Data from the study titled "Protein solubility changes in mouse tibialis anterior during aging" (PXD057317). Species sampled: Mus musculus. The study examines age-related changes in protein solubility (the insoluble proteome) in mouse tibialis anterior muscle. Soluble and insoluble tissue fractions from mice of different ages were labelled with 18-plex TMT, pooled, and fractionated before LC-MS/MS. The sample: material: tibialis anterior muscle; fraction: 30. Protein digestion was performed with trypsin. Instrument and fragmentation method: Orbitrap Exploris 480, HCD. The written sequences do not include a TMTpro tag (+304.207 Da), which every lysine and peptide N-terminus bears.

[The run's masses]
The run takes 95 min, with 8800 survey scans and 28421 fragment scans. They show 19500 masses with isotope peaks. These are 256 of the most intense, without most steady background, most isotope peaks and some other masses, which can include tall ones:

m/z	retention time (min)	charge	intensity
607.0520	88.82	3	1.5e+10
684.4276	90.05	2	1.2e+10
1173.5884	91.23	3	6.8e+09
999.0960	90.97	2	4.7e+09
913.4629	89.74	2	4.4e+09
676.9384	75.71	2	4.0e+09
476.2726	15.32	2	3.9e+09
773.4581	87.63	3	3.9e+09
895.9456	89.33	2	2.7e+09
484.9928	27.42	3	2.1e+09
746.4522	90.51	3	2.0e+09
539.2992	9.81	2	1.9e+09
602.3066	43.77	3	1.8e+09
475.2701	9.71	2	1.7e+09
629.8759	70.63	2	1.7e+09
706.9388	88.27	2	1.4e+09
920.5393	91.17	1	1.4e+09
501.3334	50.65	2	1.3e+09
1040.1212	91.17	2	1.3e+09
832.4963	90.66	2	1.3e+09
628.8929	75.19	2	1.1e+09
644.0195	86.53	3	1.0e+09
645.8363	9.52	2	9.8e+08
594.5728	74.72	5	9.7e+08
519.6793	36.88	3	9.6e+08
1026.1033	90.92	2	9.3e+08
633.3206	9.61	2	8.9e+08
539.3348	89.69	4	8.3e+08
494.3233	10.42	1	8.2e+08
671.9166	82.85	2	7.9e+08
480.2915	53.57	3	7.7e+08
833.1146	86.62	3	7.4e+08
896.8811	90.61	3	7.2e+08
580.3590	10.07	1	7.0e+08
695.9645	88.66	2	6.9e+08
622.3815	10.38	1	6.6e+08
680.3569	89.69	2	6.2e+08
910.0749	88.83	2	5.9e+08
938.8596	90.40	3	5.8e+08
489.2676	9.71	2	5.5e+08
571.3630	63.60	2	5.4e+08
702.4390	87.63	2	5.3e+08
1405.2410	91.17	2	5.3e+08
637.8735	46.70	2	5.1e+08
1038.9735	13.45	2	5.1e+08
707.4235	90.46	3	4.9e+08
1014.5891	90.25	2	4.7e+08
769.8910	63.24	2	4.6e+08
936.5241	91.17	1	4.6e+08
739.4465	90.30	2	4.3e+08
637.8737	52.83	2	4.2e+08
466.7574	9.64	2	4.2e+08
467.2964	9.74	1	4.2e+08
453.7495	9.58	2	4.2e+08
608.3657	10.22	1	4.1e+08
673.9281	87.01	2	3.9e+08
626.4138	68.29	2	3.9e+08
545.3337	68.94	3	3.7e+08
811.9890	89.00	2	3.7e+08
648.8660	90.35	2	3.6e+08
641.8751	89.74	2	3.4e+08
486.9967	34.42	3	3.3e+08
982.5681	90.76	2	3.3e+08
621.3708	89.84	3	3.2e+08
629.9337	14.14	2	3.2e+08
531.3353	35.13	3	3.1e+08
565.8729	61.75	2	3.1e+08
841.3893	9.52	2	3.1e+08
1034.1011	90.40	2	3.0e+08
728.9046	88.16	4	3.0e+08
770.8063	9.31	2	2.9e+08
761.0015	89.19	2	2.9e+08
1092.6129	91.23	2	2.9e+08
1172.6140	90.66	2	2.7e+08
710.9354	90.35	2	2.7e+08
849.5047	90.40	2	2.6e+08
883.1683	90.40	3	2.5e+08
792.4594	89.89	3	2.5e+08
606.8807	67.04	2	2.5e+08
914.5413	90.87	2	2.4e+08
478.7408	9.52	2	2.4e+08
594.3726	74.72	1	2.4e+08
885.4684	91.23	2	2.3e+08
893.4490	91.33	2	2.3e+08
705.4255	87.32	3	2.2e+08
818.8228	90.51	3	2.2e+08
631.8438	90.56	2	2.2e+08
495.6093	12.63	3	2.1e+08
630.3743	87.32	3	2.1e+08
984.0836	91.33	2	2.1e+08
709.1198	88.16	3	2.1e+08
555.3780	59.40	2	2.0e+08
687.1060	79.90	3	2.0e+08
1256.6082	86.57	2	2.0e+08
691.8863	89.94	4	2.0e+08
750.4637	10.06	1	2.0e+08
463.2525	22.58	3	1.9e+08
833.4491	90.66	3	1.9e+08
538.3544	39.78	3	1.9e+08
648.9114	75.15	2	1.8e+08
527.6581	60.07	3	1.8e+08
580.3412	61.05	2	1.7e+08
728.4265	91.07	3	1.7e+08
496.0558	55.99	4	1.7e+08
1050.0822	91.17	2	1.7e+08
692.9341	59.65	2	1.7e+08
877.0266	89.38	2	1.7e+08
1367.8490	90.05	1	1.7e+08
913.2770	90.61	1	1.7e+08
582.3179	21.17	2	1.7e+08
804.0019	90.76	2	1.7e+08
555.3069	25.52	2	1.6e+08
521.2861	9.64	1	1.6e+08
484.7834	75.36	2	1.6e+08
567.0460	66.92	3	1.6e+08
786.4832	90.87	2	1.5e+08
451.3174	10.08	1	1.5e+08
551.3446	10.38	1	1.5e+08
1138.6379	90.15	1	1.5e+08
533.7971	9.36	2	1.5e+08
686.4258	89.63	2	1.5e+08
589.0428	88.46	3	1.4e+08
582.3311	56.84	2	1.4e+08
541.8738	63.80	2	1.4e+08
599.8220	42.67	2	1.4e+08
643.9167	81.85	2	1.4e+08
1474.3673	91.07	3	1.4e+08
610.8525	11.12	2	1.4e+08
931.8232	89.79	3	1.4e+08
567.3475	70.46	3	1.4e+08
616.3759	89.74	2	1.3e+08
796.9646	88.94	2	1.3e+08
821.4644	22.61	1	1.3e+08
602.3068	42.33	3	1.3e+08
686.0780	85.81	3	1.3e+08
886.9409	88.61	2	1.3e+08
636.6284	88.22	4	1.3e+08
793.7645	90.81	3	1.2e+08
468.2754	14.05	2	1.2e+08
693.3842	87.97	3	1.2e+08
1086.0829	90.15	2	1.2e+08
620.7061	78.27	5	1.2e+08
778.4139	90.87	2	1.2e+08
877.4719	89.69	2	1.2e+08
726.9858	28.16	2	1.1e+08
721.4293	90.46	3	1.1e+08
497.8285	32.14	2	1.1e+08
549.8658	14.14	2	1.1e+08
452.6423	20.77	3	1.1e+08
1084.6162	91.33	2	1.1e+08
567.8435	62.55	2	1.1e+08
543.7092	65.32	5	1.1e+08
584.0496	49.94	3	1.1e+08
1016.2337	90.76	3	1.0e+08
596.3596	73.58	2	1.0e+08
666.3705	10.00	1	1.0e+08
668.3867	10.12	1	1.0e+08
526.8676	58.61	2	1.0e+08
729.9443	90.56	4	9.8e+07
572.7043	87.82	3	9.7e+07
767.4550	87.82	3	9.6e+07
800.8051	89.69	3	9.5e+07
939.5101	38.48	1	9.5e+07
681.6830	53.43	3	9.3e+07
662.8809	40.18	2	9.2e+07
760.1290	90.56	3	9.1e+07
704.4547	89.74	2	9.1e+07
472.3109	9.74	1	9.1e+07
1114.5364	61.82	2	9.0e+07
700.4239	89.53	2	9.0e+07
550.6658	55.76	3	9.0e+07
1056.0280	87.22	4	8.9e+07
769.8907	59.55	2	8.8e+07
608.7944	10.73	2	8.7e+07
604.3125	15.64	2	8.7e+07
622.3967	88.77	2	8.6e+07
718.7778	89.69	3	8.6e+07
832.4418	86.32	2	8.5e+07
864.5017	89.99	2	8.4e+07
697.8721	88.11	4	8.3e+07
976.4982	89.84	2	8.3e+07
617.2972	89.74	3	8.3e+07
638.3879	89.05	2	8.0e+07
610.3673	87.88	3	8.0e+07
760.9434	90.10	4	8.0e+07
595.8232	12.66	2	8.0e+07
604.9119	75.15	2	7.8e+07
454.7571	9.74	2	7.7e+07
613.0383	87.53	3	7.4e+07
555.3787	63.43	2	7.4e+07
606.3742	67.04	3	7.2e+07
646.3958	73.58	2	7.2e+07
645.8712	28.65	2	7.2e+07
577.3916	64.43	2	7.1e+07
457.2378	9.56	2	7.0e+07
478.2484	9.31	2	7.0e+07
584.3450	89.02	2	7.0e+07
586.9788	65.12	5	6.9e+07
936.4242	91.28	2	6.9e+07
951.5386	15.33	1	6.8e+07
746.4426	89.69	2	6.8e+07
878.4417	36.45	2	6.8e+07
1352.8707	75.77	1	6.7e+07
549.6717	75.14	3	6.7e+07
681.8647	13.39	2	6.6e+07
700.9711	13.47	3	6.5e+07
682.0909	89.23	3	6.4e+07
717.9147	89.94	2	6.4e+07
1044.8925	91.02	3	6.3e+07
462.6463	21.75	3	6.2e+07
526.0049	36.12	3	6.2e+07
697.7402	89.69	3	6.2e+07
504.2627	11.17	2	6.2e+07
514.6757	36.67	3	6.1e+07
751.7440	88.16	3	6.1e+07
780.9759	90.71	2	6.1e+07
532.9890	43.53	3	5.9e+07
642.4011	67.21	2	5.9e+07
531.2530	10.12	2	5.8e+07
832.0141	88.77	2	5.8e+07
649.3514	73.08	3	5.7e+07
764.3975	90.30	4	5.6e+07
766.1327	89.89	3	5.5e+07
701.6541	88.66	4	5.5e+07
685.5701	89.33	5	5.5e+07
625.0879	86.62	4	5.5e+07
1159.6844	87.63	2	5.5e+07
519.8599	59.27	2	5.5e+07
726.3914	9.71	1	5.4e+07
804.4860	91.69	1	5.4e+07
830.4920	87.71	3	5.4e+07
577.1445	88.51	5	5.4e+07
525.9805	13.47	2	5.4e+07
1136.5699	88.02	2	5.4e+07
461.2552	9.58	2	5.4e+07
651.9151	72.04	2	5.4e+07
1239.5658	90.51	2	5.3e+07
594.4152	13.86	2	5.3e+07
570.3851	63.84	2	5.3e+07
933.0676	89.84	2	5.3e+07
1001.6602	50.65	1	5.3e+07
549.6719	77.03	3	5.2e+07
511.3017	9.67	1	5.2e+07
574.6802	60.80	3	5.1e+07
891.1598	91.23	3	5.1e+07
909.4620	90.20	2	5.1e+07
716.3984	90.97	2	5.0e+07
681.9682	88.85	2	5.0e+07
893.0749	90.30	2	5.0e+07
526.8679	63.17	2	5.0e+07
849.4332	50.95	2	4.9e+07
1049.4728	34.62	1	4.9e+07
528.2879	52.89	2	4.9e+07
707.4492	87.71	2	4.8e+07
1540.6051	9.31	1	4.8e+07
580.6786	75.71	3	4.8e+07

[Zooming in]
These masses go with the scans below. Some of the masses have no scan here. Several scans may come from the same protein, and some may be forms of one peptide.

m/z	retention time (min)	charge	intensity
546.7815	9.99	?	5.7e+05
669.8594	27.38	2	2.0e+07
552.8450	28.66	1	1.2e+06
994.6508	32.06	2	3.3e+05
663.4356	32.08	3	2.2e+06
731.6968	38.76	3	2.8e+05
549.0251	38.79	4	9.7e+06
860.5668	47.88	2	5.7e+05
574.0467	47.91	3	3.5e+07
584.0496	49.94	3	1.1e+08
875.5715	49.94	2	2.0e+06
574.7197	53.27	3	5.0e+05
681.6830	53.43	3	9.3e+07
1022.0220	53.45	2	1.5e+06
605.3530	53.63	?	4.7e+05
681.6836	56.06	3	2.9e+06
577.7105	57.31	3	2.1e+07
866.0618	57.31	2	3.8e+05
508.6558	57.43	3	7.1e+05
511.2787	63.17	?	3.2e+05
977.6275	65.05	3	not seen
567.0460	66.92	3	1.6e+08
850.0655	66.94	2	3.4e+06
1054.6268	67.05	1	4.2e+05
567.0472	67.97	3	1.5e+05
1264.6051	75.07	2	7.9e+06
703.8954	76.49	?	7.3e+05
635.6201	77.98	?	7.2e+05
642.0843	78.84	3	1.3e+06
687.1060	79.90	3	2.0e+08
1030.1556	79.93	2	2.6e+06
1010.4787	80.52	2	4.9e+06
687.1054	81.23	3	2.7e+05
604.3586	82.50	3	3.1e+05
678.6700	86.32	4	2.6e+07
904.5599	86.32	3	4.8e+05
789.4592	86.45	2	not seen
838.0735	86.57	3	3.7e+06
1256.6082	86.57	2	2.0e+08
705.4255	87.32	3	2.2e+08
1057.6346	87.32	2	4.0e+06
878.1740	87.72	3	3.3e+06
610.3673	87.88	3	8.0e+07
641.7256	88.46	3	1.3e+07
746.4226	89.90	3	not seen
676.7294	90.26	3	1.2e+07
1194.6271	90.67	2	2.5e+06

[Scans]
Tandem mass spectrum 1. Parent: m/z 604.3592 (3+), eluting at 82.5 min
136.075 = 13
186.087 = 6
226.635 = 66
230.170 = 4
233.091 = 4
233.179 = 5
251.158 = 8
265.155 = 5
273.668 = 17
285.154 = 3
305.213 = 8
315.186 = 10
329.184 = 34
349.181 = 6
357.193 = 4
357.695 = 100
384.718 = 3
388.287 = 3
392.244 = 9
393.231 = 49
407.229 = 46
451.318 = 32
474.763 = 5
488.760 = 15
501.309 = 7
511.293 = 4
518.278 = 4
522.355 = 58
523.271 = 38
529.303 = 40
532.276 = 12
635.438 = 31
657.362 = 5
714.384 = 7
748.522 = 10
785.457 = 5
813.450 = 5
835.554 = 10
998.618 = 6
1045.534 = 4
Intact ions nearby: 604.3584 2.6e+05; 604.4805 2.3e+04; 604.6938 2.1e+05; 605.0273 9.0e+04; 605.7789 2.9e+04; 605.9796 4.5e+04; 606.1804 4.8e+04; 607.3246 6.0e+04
Call: SHQGVYSLLAK (very strong)
Protein: Titin (Ttn, A2ASS6)
Marked peaks:
Y immonium	136.075
internal QG	186.087
b2++	265.155
internal QGV	285.154
cleaved tag	305.213
b3++	329.184
b4-NH3++	349.181
b4++	357.695
b1	392.244
b5++	407.229
y1	451.318
b6++	488.760
a2	501.309
b2-H2O	511.293
y2	522.355
b7-H2O++	523.271
b2	529.303
b7++	532.276
y3	635.438
b3	657.362
b4	714.384
y4	748.522
a5	785.457
b5	813.450
y5	835.554
y6	998.618
b7-H2O	1045.534

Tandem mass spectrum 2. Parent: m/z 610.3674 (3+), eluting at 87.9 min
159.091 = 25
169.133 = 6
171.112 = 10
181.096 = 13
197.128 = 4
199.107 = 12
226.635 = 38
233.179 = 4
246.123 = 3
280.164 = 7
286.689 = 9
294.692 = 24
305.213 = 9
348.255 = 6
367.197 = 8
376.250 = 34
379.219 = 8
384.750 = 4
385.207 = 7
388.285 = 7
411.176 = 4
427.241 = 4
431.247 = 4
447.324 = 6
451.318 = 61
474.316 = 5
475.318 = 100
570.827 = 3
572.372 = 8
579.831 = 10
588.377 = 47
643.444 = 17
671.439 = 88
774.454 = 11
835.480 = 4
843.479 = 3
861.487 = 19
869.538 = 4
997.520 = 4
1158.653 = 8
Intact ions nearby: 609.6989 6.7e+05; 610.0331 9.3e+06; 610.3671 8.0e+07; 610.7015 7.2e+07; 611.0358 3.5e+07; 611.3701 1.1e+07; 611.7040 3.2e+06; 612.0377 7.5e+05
Call: AVPVPTVSWHK (very strong)
Protein: Titin (Ttn, A2ASS6)
Marked peaks:
W immonium	159.091
internal VP-CO	169.133
internal PT-CO	171.112
internal PT-H2O	181.096
internal VP	197.128
internal PT	199.107
y2++	294.692
cleaved tag	305.213
a1	348.255
b1	376.250
y3-NH3++	379.219
internal PTVS	385.207
internal SWH	411.176
y4++	431.247
a2	447.324
y1	451.318
b2	475.318
y7-H2O++	570.827
b3	572.372
y7++	579.831
y2	588.377
a4	643.444
b4	671.439
y3	774.454
y4-H2O	843.479
y4	861.487
b6	869.538
y7	1158.653

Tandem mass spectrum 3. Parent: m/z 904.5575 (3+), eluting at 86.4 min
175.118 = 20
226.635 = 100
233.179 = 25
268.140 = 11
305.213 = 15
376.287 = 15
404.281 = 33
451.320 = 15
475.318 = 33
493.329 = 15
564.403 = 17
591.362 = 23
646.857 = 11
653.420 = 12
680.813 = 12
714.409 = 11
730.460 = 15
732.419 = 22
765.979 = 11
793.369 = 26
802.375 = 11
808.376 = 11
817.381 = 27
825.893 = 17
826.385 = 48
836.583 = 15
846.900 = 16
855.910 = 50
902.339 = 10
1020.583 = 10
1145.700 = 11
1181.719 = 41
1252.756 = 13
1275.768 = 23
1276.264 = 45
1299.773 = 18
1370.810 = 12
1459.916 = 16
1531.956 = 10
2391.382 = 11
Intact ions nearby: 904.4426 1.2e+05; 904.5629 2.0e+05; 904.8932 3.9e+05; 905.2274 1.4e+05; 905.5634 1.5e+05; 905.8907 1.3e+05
Call: VKVMDAPGPPKDLK (very strong)
Protein: Titin (Ttn, A2ASS6)
Marked peaks:
cleaved tag	305.213
a1	376.287
b1	404.281
y1	451.320
y2	564.403
b5++	591.362
y6++	653.420
y8++	730.460
y9++	765.979
b2	836.583
y13-H2O++	1145.700
b5	1181.719
b6	1252.756
y8	1459.916

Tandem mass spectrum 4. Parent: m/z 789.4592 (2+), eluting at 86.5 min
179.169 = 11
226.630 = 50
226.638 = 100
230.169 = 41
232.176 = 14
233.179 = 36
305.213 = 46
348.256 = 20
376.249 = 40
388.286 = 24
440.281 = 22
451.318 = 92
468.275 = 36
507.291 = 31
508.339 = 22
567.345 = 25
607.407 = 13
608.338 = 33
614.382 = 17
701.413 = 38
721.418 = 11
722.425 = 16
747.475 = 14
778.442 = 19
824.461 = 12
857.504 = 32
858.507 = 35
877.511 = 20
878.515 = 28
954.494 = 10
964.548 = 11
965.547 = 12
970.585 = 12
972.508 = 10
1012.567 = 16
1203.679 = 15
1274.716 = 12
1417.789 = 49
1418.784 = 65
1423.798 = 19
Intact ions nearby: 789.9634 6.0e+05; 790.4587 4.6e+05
Call: AMTLGVSYK (very strong)
Protein: Titin (Ttn, A2ASS6)
Marked peaks:
cleaved tag	305.213
a1	348.256
b1	376.249
y1	451.318
b2	507.291
b3	608.338
y2	614.382
y3	701.413
b4	721.418
b5	778.442
y5	857.504
y5 iso1	858.507
b6	877.511
b7	964.548
b7 iso1	965.547
y6	970.585

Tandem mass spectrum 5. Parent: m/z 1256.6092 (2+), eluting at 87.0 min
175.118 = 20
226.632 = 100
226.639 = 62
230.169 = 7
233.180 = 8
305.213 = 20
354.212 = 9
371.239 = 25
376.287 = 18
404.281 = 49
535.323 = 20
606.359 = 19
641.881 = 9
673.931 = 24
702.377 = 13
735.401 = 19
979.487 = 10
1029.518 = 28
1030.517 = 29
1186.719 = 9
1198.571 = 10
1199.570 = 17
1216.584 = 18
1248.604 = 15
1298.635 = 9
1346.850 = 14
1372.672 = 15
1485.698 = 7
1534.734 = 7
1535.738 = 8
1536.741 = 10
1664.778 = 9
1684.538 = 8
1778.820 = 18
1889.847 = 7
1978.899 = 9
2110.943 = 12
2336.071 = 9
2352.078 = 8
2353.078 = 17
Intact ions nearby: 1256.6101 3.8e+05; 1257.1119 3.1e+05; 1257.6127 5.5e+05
Call: VMAENEYGVGEPTETTEPVR (very strong)
Protein: Titin (Ttn, A2ASS6)
Marked peaks:
y1	175.118
cleaved tag	305.213
y3-NH3	354.212
y3	371.239
a1	376.287
b1	404.281
b2	535.323
b3	606.359
y6	702.377
b4	735.401
y9	1029.518
y9 iso1	1030.517
b8	1198.571
y14	1534.734
y14 iso1	1535.738
y14 iso2	1536.741
b13-NH3	1664.778
y17-NH3	1889.847

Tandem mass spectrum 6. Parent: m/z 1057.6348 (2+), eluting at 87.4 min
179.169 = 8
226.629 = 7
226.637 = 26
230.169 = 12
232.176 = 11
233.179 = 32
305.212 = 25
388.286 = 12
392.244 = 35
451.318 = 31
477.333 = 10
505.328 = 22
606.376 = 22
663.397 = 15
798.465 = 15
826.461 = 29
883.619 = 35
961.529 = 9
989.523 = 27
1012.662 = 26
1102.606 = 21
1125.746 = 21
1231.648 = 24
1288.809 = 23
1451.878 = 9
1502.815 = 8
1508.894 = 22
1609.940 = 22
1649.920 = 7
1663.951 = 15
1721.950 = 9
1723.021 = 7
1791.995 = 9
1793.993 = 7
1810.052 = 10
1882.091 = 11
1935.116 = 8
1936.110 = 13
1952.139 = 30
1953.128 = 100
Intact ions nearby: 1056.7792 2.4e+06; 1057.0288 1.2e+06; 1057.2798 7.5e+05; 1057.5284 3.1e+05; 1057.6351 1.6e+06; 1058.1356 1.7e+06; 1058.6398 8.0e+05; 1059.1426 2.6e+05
Call: SITGYYLEKK (very strong)
Protein: Titin (Ttn, A2ASS6)
Marked peaks:
cleaved tag	305.212
b1	392.244
y1	451.318
a2	477.333
b2	505.328
b3	606.376
b4	663.397
a5	798.465
b5	826.461
y2	883.619
a6	961.529
b6	989.523
y3	1012.662
b7	1102.606
y4	1125.746
b8	1231.648
y5	1288.809
y6	1451.878
y7	1508.894
y8	1609.940
b9	1663.951
y9	1723.021

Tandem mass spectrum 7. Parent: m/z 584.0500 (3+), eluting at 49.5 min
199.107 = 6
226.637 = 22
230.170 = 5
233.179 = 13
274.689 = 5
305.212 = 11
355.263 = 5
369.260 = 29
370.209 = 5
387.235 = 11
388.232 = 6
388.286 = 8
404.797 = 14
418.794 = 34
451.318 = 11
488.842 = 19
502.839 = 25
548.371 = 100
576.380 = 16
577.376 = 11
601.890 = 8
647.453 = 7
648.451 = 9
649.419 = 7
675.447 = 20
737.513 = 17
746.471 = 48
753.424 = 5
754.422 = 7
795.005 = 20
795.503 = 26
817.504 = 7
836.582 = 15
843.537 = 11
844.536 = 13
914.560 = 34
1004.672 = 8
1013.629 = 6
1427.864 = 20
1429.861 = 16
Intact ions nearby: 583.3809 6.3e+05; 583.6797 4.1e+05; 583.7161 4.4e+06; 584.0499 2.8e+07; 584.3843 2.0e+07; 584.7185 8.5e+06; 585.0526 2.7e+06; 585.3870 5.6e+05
Call: KVPAPTPK (very strong)
Protein: Titin (Ttn, A2ASS6)
Marked peaks:
internal PT	199.107
y2++	274.689
cleaved tag	305.212
b1++	369.260
b2++	418.794
y1	451.318
b4++	502.839
y2	548.371
b6++	601.890
y3	649.419
b1	737.513
y4	746.471
y5	817.504
b2	836.582
y6	914.560
b4	1004.672
y7	1013.629

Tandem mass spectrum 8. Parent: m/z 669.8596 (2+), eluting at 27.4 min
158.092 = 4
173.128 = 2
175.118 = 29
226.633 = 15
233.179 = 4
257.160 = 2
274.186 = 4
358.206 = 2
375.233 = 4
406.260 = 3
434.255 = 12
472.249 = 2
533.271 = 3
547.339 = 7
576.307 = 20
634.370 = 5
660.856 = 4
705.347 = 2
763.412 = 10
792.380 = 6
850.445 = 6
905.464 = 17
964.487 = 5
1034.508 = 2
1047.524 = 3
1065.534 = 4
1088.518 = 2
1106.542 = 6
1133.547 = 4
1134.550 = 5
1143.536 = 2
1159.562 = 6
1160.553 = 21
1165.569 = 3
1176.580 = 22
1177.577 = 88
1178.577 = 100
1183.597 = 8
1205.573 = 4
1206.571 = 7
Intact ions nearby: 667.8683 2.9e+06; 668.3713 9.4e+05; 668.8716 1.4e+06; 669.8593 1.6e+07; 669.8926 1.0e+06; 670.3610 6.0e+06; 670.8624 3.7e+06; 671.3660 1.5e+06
Call: ELSESNTVR (very strong)
Protein: Titin (Ttn, A2ASS6)
Marked peaks:
y1-NH3	158.092
y1	175.118
y2-NH3	257.160
y2	274.186
y3-NH3	358.206
y3	375.233
a1	406.260
b1	434.255
y4-NH3	472.249
b2	547.339
y5	576.307
b3	634.370
precursor-H2O++	660.856
y6	705.347
b4	763.412
y7	792.380
b5	850.445
y8	905.464
b6	964.487
b7-H2O	1047.524
b7	1065.534

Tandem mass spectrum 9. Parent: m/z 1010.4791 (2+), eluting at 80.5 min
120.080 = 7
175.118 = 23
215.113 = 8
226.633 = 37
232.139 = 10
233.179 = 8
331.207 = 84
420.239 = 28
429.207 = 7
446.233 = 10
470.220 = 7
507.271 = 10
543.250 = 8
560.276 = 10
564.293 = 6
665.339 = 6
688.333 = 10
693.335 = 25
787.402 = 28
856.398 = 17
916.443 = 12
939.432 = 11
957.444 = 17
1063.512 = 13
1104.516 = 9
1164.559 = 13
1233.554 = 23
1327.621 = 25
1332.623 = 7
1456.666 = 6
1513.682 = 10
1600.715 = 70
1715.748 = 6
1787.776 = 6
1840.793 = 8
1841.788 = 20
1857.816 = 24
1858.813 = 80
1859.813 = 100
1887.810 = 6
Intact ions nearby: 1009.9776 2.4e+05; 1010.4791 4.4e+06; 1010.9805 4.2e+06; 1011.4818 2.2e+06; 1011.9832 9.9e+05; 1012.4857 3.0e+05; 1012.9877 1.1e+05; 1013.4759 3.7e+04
Call: DSGEYTFEVQNDVGR (very strong)
Protein: Titin (Ttn, A2ASS6)
Marked peaks:
F immonium	120.080
y1	175.118
y2-NH3	215.113
y2	232.139
y3	331.207
b1	420.239
y4-NH3	429.207
y4	446.233
b2	507.271
y5-NH3	543.250
y5	560.276
b3	564.293
a4	665.339
y6	688.333
b4	693.335
y7	787.402
b5	856.398
y8	916.443
b6-H2O	939.432
b6	957.444
y9	1063.512
b7	1104.516
y10	1164.559
b8	1233.554
y11	1327.621
b9	1332.623
y12	1456.666
y13	1513.682
y14	1600.715

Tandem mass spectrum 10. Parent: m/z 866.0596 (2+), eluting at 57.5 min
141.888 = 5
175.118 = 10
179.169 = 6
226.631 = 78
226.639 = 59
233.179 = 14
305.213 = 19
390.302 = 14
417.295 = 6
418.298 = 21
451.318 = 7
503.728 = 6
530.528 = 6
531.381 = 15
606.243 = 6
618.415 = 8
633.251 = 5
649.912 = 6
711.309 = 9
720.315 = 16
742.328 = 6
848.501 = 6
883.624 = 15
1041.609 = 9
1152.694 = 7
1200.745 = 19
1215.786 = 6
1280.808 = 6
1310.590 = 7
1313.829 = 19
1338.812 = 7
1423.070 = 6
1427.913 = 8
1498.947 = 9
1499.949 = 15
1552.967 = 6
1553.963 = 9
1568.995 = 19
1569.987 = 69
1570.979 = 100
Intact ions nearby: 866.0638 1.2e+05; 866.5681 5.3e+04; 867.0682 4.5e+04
Call: IISTEKK (strong)
Protein: Titin (Ttn, A2ASS6)
Marked peaks:
cleaved tag	305.213
a1	390.302
b1	418.298
y1	451.318
b2	531.381
b3	618.415
b5	848.501
y2	883.624
y5	1200.745
b6	1280.808
y6	1313.829

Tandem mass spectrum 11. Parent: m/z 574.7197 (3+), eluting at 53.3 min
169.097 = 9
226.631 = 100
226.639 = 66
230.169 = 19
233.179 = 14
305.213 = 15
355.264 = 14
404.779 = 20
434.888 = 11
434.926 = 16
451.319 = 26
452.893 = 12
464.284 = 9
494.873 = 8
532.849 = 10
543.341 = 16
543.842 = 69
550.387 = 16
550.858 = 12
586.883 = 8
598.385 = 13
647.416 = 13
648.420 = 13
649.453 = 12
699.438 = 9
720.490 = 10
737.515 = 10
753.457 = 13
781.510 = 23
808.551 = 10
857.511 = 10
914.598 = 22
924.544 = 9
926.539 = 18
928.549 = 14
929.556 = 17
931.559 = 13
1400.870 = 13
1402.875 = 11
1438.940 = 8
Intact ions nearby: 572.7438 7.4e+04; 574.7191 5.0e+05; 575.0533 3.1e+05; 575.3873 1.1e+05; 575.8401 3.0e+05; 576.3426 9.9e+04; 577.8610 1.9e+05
Call: KAPPAVVK (very strong)
Protein: Titin (Ttn, A2ASS6)
Marked peaks:
cleaved tag	305.213
b2++	404.779
y1	451.319
y2	550.387
b6++	586.883
y3	649.453
y4	720.490
b1	737.515
b2	808.551
y6	914.598

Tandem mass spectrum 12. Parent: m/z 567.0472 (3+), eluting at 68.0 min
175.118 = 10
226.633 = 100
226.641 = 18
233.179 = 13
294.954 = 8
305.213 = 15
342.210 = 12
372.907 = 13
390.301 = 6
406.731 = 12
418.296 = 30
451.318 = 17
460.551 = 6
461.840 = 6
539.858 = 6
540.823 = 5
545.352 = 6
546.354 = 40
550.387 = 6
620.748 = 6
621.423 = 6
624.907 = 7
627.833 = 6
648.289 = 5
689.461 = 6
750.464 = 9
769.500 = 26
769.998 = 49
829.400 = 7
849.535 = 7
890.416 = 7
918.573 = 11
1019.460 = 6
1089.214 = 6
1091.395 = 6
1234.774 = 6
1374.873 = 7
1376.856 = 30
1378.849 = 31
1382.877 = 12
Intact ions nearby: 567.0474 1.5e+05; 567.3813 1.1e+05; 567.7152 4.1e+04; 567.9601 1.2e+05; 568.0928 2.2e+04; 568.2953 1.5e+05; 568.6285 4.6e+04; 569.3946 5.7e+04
Call: LKVEAVK (very strong)
Protein: Titin (Ttn, A2ASS6)
Marked peaks:
cleaved tag	305.213
a1	390.301
b1	418.296
y1	451.318
b4++	539.858
y2	550.387
y3	621.423
b6++	624.907
y4	750.464
y5	849.535

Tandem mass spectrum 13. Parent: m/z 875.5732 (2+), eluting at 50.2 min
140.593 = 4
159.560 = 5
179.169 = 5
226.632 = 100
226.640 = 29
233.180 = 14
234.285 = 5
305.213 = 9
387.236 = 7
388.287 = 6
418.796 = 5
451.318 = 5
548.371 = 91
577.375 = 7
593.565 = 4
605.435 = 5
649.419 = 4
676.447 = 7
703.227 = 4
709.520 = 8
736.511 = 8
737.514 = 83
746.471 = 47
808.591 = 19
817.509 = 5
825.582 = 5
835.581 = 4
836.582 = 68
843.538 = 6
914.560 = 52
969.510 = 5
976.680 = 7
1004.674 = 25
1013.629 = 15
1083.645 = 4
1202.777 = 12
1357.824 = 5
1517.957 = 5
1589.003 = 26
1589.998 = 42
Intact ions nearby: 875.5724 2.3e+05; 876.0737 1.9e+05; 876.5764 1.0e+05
The same neutral mass as scan 7, in a different charge state. The peaks in common include scan 7's b4, y1, y2, y3, y4, y5, y6 and y7.
Call: KVPAPTPK (very strong)
Protein: Titin (Ttn, A2ASS6)
Marked peaks:
cleaved tag	305.213
y1	451.318
y2	548.371
y3	649.419
a1	709.520
b1	737.514
y4	746.471
a2	808.591
y5	817.509
b2	836.582
y6	914.560
a4	976.680
b4	1004.674
y7	1013.629
b6	1202.777

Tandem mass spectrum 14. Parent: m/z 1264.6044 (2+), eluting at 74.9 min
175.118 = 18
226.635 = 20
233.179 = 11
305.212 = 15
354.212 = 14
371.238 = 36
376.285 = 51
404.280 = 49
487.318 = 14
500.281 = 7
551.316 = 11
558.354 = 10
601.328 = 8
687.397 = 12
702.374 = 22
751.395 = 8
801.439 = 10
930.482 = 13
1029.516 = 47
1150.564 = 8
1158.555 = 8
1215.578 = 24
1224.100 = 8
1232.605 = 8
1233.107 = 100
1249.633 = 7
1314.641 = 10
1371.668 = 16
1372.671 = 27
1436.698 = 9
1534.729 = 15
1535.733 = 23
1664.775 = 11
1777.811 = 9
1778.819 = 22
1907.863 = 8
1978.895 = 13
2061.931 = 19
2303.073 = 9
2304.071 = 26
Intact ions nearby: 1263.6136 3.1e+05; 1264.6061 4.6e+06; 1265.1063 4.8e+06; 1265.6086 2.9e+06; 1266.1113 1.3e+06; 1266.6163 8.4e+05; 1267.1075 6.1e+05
Against scan 5, this peptide measures about 15.99 Da heavier. Recurring here: scan 5's b1, y1, y3, y6, y9 and y14. Shifted by that mass: scan 5's b2 to 551.316, b4 to 751.395.
Call: VM(ox)AENEYGVGEPTETTEPVR (very strong)
Protein: Titin (Ttn, A2ASS6)
Marked peaks:
y1	175.118
cleaved tag	305.212
y3-NH3	354.212
y3	371.238
a1	376.285
b1	404.280
b2-CH4SO	487.318
y4	500.281
b2	551.316
b3-CH4SO	558.354
y5	601.328
b4-CH4SO	687.397
y6	702.374
b4	751.395
b5-CH4SO	801.439
b6-CH4SO	930.482
y9	1029.516
b8-CH4SO	1150.564
y10	1158.555
y11	1215.578
precursor-CH4SO++	1232.605
b9-CH4SO	1249.633
y12	1314.641
y13	1371.668
y13 iso1	1372.671
y14	1534.729
y14 iso1	1535.733
y16	1777.811

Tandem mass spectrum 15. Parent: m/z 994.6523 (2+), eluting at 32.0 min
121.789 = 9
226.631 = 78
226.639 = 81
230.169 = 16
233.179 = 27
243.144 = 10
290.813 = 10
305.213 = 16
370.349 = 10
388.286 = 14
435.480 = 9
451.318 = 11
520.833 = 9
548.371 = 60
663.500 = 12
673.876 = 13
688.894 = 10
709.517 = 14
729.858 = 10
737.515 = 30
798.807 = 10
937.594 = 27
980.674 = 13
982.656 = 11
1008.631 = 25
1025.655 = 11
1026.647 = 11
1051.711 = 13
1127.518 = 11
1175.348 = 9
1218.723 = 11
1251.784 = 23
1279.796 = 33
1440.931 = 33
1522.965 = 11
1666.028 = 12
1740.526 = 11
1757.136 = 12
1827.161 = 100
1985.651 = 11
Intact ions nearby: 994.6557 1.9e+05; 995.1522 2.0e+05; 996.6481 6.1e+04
Call: KAEAKPK (very strong)
Protein: Titin (Ttn, A2ASS6)
Marked peaks:
cleaved tag	305.213
y1	451.318
y2	548.371
a1	709.517
b1	737.515
b3	937.594
y3	980.674
b4	1008.631
y4	1051.711
y6	1251.784
b5	1440.931

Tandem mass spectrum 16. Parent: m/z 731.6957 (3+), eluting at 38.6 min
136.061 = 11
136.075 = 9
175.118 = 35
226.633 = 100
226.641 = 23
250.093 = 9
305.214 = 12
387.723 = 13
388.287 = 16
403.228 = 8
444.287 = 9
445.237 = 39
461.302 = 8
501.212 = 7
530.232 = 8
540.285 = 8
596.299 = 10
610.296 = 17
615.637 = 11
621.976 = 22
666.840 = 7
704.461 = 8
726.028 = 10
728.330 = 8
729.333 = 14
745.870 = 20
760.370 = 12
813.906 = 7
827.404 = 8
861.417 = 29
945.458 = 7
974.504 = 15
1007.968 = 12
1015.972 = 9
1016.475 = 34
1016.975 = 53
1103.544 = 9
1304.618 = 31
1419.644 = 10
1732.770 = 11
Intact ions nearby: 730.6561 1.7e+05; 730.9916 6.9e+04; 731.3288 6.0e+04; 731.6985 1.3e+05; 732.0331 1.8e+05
Call: RPTDDGGSEITGYHVER (very strong)
Protein: Titin (Ttn, A2ASS6)
Marked peaks:
Y immonium	136.075
y1	175.118
cleaved tag	305.214
b4++	387.723
y3	403.228
b5++	445.237
y4	540.285
b9++	610.296
b10++	666.840
precursor-NH3+++	726.028
b12++	745.870
y6	760.370
b13++	827.404
y7	861.417
b15++	945.458
y8	974.504
y9	1103.544
y12	1304.618
y13	1419.644
y16	1732.770

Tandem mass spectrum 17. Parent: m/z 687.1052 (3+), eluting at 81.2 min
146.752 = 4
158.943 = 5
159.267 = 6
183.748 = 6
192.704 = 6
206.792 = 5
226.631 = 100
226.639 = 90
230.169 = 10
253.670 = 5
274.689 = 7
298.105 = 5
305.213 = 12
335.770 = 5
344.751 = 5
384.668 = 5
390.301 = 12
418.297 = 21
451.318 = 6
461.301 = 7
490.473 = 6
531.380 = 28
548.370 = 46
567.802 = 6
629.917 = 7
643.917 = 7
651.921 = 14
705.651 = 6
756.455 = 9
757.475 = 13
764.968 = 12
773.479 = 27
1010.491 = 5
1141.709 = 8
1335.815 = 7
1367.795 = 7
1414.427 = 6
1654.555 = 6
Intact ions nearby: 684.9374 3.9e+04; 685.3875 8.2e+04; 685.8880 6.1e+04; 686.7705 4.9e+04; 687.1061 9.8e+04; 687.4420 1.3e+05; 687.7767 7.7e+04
Call: LLPEPKPQPK (very strong)
Protein: Titin (Ttn, A2ASS6)
Marked peaks:
y2++	274.689
cleaved tag	305.213
a1	390.301
b1	418.297
y1	451.318
b2	531.380
y2	548.370
b6++	643.917
y6++	651.921
y4-NH3	756.455
b4	757.475
y8++	764.968
y4	773.479

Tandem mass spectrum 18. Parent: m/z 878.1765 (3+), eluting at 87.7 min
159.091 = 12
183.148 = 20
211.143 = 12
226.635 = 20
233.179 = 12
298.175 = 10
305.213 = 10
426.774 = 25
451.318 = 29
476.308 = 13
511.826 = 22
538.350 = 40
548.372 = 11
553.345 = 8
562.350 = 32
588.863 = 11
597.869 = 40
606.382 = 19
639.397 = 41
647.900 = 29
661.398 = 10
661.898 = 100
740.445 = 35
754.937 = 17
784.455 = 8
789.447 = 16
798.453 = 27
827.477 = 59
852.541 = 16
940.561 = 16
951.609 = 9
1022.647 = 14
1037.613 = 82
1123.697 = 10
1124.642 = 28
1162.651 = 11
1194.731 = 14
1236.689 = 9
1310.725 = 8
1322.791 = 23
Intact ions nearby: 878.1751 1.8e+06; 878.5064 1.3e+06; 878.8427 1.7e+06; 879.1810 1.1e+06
Call: KDVATAQWSPLSTTSK (very strong)
Protein: Titin (Ttn, A2ASS6)
Marked peaks:
W immonium	159.091
internal PL-CO	183.148
internal PL	211.143
internal SPL	298.175
cleaved tag	305.213
b2++	426.774
y1	451.318
b3++	476.308
b4++	511.826
y2	538.350
b5-H2O++	553.345
b5++	562.350
b6-H2O++	588.863
b6++	597.869
y3	639.397
b7++	661.898
y4	740.445
b8++	754.937
b9-H2O++	789.447
b9++	798.453
y5	827.477
b2	852.541
y6	940.561
b3	951.609
b4	1022.647
y7	1037.613
b5	1123.697
y8	1124.642
b6	1194.731
y9	1310.725
b7	1322.791

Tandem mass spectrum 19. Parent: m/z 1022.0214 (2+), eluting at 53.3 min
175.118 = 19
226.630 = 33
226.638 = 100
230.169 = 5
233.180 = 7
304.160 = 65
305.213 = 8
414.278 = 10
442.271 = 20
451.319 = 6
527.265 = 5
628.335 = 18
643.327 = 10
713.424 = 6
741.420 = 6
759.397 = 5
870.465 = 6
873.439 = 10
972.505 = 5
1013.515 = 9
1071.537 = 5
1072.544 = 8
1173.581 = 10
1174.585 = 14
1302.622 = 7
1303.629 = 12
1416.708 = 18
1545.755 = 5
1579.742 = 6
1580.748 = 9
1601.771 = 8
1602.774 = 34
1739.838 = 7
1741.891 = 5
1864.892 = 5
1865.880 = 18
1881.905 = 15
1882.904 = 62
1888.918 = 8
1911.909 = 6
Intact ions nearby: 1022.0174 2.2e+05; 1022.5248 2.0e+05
Call: HGEIESNVNLQVDER (very strong)
Protein: Titin (Ttn, A2ASS6)
Marked peaks:
y1	175.118
y2	304.160
cleaved tag	305.213
a1	414.278
b1	442.271
b7-H2O++	527.265
b3	628.335
a4	713.424
b4	741.420
y6	759.397
b5	870.465
y7	873.439
y8	972.505
precursor-NH3++	1013.515
b7	1071.537
y10	1173.581
y10 iso1	1174.585
y11	1302.622
y14	1601.771

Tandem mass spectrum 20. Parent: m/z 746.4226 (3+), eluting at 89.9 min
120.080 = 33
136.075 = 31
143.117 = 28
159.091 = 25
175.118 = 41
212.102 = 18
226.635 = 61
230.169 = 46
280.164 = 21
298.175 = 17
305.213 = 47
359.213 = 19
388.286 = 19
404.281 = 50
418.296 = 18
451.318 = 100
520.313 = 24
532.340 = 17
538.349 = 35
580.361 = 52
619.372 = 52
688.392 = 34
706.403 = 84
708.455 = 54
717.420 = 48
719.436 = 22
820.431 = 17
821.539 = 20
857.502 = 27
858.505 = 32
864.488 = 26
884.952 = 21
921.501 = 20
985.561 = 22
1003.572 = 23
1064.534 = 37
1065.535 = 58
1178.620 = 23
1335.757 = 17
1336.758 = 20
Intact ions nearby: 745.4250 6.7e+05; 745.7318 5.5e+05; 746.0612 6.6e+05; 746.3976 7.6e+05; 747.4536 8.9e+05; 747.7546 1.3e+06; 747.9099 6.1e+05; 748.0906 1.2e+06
Call: VAGSSPISIAWFHEK (very strong)
Protein: Titin (Ttn, A2ASS6)
Marked peaks:
F immonium	120.080
W immonium	159.091
internal SPI-H2O	280.164
internal SPI	298.175
cleaved tag	305.213
y3++	359.213
b1	404.281
y1	451.318
b3	532.340
y2	580.361
b4	619.372
b5-H2O	688.392
b5	706.403
y3	717.420
y4	864.488
b8-H2O	985.561
b8	1003.572

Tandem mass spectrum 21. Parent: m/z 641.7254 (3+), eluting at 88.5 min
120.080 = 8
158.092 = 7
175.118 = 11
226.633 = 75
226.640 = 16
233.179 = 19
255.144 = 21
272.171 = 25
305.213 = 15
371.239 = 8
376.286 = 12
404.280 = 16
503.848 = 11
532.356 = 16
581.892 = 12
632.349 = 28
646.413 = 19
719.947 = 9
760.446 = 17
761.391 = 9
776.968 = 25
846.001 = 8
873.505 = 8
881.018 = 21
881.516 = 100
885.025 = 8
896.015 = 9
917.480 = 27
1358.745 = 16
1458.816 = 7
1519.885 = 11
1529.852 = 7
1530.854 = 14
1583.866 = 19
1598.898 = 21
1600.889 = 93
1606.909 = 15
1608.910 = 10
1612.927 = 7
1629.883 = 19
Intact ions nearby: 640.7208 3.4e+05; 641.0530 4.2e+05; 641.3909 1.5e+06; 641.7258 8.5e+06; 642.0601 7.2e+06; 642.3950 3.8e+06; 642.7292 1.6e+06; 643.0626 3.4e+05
Call: VGLKGVEFNVPR (very strong)
Protein: Titin (Ttn, A2ASS6)
Marked peaks:
F immonium	120.080
y1-NH3	158.092
y1	175.118
y2-NH3	255.144
y2	272.171
cleaved tag	305.213
y3	371.239
a1	376.286
b1	404.280
b4++	503.848
b5++	532.356
b6++	581.892
y5	632.349
b7++	646.413
b8++	719.947
y11++	760.446
y6	761.391
b9++	776.968
y8	917.480
y11	1519.885

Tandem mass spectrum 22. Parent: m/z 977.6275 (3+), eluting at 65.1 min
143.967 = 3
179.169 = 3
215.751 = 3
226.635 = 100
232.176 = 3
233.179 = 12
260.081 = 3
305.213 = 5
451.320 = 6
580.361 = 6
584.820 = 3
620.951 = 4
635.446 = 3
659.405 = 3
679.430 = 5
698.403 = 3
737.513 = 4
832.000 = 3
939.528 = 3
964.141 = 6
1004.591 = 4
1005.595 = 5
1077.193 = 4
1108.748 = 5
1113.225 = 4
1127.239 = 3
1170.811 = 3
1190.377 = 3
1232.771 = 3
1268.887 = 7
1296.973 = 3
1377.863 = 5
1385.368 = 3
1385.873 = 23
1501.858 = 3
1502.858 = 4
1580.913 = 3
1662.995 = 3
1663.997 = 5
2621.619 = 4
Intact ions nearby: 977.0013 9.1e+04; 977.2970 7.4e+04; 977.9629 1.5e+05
Call: KKVPEKPEVVEK (very strong)
Protein: Titin (Ttn, A2ASS6)
Marked peaks:
cleaved tag	305.213
y1	451.320
y2	580.361
y3	679.430
b1	737.513
y9++	832.000
b6++	964.141
y6	1004.591
y6 iso1	1005.595
b8++	1077.193
b3	1268.887
y9	1662.995
y9 iso1	1663.997

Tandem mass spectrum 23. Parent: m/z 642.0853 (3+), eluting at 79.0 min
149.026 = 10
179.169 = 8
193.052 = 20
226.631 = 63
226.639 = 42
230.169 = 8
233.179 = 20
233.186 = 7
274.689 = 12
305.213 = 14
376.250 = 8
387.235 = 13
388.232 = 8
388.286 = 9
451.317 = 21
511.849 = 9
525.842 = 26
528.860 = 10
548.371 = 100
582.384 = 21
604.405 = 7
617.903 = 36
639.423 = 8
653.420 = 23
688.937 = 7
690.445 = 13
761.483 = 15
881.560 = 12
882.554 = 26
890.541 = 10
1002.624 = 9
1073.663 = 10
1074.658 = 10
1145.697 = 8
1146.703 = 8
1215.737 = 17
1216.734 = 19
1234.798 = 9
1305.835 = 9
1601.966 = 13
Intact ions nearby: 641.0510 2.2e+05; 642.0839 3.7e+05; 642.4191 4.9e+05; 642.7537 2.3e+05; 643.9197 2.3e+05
Call: AKLELAAAPK (very strong)
Protein: Titin (Ttn, A2ASS6)
Marked peaks:
y2++	274.689
cleaved tag	305.213
b1	376.250
y1	451.317
b4++	525.842
y2	548.371
b5++	582.384
b6++	617.903
b7++	653.420
b8++	688.937
y4	690.445
y5	761.483
b6	1234.798
b7	1305.835

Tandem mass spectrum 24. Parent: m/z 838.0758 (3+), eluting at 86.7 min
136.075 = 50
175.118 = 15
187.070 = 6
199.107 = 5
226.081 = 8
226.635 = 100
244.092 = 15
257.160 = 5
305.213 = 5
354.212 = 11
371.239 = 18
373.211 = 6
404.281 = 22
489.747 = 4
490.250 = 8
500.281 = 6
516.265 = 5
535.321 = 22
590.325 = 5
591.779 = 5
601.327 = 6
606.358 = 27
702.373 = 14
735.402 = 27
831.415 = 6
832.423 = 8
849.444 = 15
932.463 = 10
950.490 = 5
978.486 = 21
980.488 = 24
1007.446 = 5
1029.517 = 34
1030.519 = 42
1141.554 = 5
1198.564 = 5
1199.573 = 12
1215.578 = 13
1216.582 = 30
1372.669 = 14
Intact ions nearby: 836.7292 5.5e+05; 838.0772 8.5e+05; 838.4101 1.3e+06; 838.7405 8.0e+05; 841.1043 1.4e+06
The same neutral mass as scan 5, in a different charge state and at about the same time. Shared peaks include scan 5's b2, b3, b4, b8, y1, y3, y6 and y9.
Call: VMAENEYGVGEPTETTEPVR (very strong)
Protein: Titin (Ttn, A2ASS6)
Marked peaks:
Y immonium	136.075
y1	175.118
internal GE	187.070
internal PT	199.107
internal EN-H2O	226.081
internal EN	244.092
y2-NH3	257.160
cleaved tag	305.213
y3-NH3	354.212
y3	371.239
b1	404.281
y4	500.281
b2	535.321
y5	601.327
b3	606.358
y6	702.373
b4	735.402
y7	831.415
b5-NH3	832.423
b5	849.444
y8	932.463
a6	950.490
b6	978.486
y9	1029.517
y9 iso1	1030.519
b7	1141.554
b8	1198.564
y11	1215.578

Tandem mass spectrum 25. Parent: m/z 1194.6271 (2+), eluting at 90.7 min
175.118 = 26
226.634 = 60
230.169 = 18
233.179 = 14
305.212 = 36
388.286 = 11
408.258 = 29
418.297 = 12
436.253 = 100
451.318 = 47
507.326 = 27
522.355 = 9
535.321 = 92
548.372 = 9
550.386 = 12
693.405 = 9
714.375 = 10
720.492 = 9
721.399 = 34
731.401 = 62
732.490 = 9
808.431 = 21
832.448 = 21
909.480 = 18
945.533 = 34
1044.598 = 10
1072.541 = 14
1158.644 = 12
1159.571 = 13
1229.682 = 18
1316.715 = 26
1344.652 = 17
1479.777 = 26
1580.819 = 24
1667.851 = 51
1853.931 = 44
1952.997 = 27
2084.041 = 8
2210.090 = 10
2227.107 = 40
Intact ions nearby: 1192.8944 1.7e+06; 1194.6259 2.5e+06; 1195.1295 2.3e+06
Call: MVWSTYSANVLTPSATVTR (very strong)
Protein: Titin (Ttn, A2ASS6)
Marked peaks:
y1	175.118
cleaved tag	305.212
a1	408.258
b1	436.253
a2	507.326
b2	535.321
a3	693.405
y7-NH3	714.375
b3	721.399
y7	731.401
b4	808.431
y8	832.448
b5	909.480
y9	945.533
y10	1044.598
b6	1072.541
y11	1158.644
b7	1159.571
y12	1229.682
y13	1316.715
b9	1344.652
y14	1479.777
y15	1580.819
y16	1667.851
y17	1853.931
y18	1952.997

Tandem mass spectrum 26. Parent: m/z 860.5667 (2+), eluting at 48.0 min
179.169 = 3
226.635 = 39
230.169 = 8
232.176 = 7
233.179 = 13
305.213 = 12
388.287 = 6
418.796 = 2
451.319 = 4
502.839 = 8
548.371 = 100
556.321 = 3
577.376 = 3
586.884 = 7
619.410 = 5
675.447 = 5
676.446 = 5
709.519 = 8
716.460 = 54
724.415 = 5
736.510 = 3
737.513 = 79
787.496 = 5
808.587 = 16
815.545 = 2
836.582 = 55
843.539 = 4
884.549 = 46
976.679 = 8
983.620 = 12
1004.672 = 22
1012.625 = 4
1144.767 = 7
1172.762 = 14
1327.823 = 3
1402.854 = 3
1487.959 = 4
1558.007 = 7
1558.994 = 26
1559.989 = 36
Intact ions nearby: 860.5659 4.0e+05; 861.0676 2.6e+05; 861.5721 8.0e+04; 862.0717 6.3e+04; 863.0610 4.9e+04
Call: KVPAPAPK (very strong)
Protein: Titin (Ttn, A2ASS6)
Marked peaks:
cleaved tag	305.213
y1	451.319
b4++	502.839
y2	548.371
b6++	586.884
y3	619.410
a1	709.519
y4	716.460
b1	737.513
y5	787.496
a2	808.587
b2	836.582
y6	884.549
a4	976.679
y7	983.620
b4	1004.672
a6	1144.767
b6	1172.762

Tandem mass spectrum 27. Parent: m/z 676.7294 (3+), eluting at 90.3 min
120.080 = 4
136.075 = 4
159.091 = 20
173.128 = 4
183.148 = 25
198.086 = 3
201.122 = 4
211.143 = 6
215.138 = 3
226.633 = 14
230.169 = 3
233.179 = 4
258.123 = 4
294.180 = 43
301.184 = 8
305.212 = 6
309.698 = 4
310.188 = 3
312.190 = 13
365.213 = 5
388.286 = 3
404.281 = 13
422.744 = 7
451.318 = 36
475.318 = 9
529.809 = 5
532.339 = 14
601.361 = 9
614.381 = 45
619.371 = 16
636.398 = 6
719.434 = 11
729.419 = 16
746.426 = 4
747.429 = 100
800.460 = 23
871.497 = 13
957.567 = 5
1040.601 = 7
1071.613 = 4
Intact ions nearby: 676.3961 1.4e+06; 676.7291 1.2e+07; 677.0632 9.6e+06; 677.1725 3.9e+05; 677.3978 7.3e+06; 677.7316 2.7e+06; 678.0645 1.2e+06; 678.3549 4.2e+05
Call: VAGSQPITVAWYK (very strong)
Protein: Titin (Ttn, A2ASS6)
Marked peaks:
Y immonium	136.075
W immonium	159.091
internal TV-CO	173.128
internal PI-CO	183.148
internal TV	201.122
internal PI	211.143
internal IT	215.138
internal AW	258.123
internal PIT-H2O	294.180
cleaved tag	305.212
internal PIT	312.190
b1	404.281
y1	451.318
b2	475.318
b3	532.339
b4-H2O	601.361
y2	614.381
b4	619.371
a5	719.434
b5-H2O	729.419
b5	747.429
y3	800.460
y4	871.497
b7	957.567
b8-H2O	1040.601
y6	1071.613

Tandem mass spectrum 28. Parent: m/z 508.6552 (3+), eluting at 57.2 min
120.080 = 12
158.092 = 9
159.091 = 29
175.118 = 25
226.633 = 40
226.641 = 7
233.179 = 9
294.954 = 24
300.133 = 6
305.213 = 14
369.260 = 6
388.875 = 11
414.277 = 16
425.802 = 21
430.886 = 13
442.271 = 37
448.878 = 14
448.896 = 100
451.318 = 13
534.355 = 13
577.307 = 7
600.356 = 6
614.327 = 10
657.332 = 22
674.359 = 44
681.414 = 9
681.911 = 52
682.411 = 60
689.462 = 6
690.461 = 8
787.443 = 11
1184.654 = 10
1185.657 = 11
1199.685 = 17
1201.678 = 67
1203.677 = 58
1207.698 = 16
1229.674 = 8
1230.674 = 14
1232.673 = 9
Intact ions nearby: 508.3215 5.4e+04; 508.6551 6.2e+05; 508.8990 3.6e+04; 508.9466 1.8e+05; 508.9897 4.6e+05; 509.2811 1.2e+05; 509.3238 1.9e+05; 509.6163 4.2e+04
Call: KLPPSFAR (very strong)
Protein: Titin (Ttn, A2ASS6)
Marked peaks:
F immonium	120.080
y1-NH3	158.092
y1	175.118
cleaved tag	305.213
b1++	369.260
b2++	425.802
y5	577.307
y6-NH3	657.332
y6	674.359
y7	787.443

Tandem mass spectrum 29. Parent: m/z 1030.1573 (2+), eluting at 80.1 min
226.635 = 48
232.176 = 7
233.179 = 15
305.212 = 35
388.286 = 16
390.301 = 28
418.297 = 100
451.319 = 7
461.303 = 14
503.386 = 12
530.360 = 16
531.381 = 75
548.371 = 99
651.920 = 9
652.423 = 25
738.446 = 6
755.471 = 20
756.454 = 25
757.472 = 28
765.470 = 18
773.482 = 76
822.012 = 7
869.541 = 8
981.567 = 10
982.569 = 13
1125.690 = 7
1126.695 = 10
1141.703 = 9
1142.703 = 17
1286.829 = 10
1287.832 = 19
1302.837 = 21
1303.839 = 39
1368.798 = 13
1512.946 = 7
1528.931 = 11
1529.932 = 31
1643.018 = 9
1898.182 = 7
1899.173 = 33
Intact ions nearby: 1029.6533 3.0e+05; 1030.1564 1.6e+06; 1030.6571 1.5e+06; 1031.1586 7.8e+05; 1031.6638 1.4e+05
The same neutral mass as scan 17, in a different charge state. Recurring here: scan 17's b1, b2, b4, y1, y2, y4 and y6++.
Call: LLPEPKPQPK (very strong)
Protein: Titin (Ttn, A2ASS6)
Marked peaks:
cleaved tag	305.212
a1	390.301
b1	418.297
y1	451.319
a2	503.386
y2-H2O	530.360
b2	531.381
y2	548.371
y6++	651.920
y4-H2O	755.471
y4-NH3	756.454
b4	757.472
y4	773.482
internal PEPKPQ	981.567
b6	1286.829
y6	1302.837
y8	1528.931

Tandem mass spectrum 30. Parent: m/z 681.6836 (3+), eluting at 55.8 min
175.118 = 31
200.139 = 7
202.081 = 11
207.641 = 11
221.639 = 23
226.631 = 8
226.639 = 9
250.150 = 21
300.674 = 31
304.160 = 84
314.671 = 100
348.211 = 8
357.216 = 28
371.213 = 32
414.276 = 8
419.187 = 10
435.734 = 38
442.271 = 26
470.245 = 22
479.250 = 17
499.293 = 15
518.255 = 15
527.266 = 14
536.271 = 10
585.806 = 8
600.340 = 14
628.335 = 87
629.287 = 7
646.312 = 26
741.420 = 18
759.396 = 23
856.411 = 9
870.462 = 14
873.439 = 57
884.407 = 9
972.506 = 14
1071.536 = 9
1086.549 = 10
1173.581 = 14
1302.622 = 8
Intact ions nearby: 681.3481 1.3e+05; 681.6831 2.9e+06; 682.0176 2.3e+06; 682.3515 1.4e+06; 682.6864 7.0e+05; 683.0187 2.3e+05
The same neutral mass as scan 19, at another charge, but 2 min later. The peaks in common include scan 19's b7, y1, y2, y6, y7, y8, y10 and y11.
Call: HGEIESNVNLQVDER (very strong)
Protein: Titin (Ttn, A2ASS6)
Marked peaks:
y1	175.118
internal SN	202.081
b1++	221.639
b2++	250.150
y2	304.160
b3++	314.671
b4++	371.213
a1	414.276
y3	419.187
b5++	435.734
b1	442.271
b6-H2O++	470.245
b6++	479.250
b2	499.293
y4	518.255
b7-H2O++	527.266
b7++	536.271
b8++	585.806
a3	600.340
b3	628.335
y5-NH3	629.287
y5	646.312
b4	741.420
y6	759.396
y7-NH3	856.411
b5	870.462
y7	873.439
y8	972.506
b7	1071.536
y9	1086.549
y10	1173.581
y11	1302.622

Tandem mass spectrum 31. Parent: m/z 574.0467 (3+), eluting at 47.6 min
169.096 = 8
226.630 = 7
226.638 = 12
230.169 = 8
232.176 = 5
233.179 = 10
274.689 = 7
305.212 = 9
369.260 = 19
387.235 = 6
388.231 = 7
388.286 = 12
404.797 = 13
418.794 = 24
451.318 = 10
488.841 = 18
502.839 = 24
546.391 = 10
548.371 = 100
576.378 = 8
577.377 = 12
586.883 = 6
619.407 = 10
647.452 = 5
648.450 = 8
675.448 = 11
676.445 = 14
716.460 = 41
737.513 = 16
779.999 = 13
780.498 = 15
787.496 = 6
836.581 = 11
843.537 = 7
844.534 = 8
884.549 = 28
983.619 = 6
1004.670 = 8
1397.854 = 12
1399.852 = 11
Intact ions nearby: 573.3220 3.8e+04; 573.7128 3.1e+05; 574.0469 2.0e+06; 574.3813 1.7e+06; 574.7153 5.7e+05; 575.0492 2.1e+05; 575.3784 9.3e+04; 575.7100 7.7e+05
The same neutral mass as scan 26, in a different charge state and at about the same time. Recurring here: scan 26's b6++, y1, y2, y3, y4, y5, y6 and y7.
Call: KVPAPAPK (very strong)
Protein: Titin (Ttn, A2ASS6)
Marked peaks:
internal PA	169.096
y2++	274.689
cleaved tag	305.212
b1++	369.260
b2++	418.794
y1	451.318
b4++	502.839
y2	548.371
b6++	586.883
y3	619.407
y4	716.460
b1	737.513
y5	787.496
b2	836.581
y6	884.549
y7	983.619
b4	1004.670

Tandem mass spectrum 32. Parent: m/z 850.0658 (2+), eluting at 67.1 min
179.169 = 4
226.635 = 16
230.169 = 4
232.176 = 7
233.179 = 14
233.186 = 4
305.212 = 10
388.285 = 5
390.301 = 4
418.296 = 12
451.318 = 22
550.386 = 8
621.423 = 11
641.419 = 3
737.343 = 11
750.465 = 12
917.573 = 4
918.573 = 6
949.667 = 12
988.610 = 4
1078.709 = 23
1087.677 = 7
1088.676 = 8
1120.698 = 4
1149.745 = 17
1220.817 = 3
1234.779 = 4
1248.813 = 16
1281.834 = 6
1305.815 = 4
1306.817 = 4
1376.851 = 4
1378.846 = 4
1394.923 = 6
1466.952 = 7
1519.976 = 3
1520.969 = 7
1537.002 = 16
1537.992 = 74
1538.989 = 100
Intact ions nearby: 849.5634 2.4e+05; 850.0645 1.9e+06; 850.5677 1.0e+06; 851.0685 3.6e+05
The same neutral mass as scan 12, in a different charge state. The peaks in common include that scan's b1, y1, y2, y3 and y4.
Call: LKVEAVK (strong)
Protein: Titin (Ttn, A2ASS6)
Marked peaks:
cleaved tag	305.212
a1	390.301
b1	418.296
y1	451.318
y2	550.386
y3	621.423
y6++	641.419
y4	750.465
b3	949.667
b4	1078.709
b5	1149.745
a6	1220.817
b6	1248.813
y6	1281.834

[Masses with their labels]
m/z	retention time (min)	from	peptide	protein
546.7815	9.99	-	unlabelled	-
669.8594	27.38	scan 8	ELSESNTVR	Ttn
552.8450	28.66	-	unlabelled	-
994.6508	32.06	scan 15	KAEAKPK	Ttn
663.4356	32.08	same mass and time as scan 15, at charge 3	KAEAKPK	Ttn
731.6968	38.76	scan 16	RPTDDGGSEITGYHVER	Ttn
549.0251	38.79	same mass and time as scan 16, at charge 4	RPTDDGGSEITGYHVER	Ttn
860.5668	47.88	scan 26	KVPAPAPK	Ttn
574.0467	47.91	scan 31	KVPAPAPK	Ttn
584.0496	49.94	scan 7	KVPAPTPK	Ttn
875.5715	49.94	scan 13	KVPAPTPK	Ttn
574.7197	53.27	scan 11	KAPPAVVK	Ttn
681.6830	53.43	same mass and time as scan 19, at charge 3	HGEIESNVNLQVDER	Ttn
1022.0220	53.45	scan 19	HGEIESNVNLQVDER	Ttn
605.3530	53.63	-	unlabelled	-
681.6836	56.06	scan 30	HGEIESNVNLQVDER	Ttn
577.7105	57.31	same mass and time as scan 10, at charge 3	IISTEKK	Ttn
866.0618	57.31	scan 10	IISTEKK	Ttn
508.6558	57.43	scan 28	KLPPSFAR	Ttn
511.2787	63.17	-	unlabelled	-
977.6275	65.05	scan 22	KKVPEKPEVVEK	Ttn
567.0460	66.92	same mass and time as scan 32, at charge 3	LKVEAVK	Ttn
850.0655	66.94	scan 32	LKVEAVK	Ttn
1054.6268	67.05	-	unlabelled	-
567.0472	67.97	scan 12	LKVEAVK	Ttn
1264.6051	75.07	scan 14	VM(ox)AENEYGVGEPTETTEPVR	Ttn
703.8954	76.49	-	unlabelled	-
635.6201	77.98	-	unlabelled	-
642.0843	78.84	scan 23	AKLELAAAPK	Ttn
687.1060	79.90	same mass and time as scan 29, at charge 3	LLPEPKPQPK	Ttn
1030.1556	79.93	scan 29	LLPEPKPQPK	Ttn
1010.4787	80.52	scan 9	DSGEYTFEVQNDVGR	Ttn
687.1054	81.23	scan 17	LLPEPKPQPK	Ttn
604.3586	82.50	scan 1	SHQGVYSLLAK	Ttn
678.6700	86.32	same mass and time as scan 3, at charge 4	VKVMDAPGPPKDLK	Ttn
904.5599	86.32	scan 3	VKVMDAPGPPKDLK	Ttn
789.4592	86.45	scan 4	AMTLGVSYK	Ttn
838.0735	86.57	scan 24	VMAENEYGVGEPTETTEPVR	Ttn
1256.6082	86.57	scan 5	VMAENEYGVGEPTETTEPVR	Ttn
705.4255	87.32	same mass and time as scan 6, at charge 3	SITGYYLEKK	Ttn
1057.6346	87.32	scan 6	SITGYYLEKK	Ttn
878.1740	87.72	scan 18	KDVATAQWSPLSTTSK	Ttn
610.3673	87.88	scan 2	AVPVPTVSWHK	Ttn
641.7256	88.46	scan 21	VGLKGVEFNVPR	Ttn
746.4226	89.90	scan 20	VAGSSPISIAWFHEK	Ttn
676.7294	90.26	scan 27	VAGSQPITVAWYK	Ttn
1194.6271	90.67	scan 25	MVWSTYSANVLTPSATVTR	Ttn

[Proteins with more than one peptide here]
- Scans 1, 2, 3, 4, 5, 6, 7, 8, 9, 10, 11, 12, 13, 14, 15, 16, 17, 18, 19, 20, 21, 22, 23, 24, 25, 26, 27, 28, 29, 30, 31 and 32: 25 peptides of Titin (Ttn, A2ASS6). These scans cover residues 2708-2714, 4665-4673, 5526-5547, 6711-6725, 8001-8008, 9161-9173, 9421-9435, 10467-10474, 10948-10955, 12368-12375, 12697-12708, 12726-12735, 12846-12852, 14781-14790, 16201-16211, 17445-17456, 17695-17708, 18162-18170, 18377-18387, 19138-19153, 20130-20148, 20215-20224, 22383-22399 and 22730-22749 of its 35213 residues.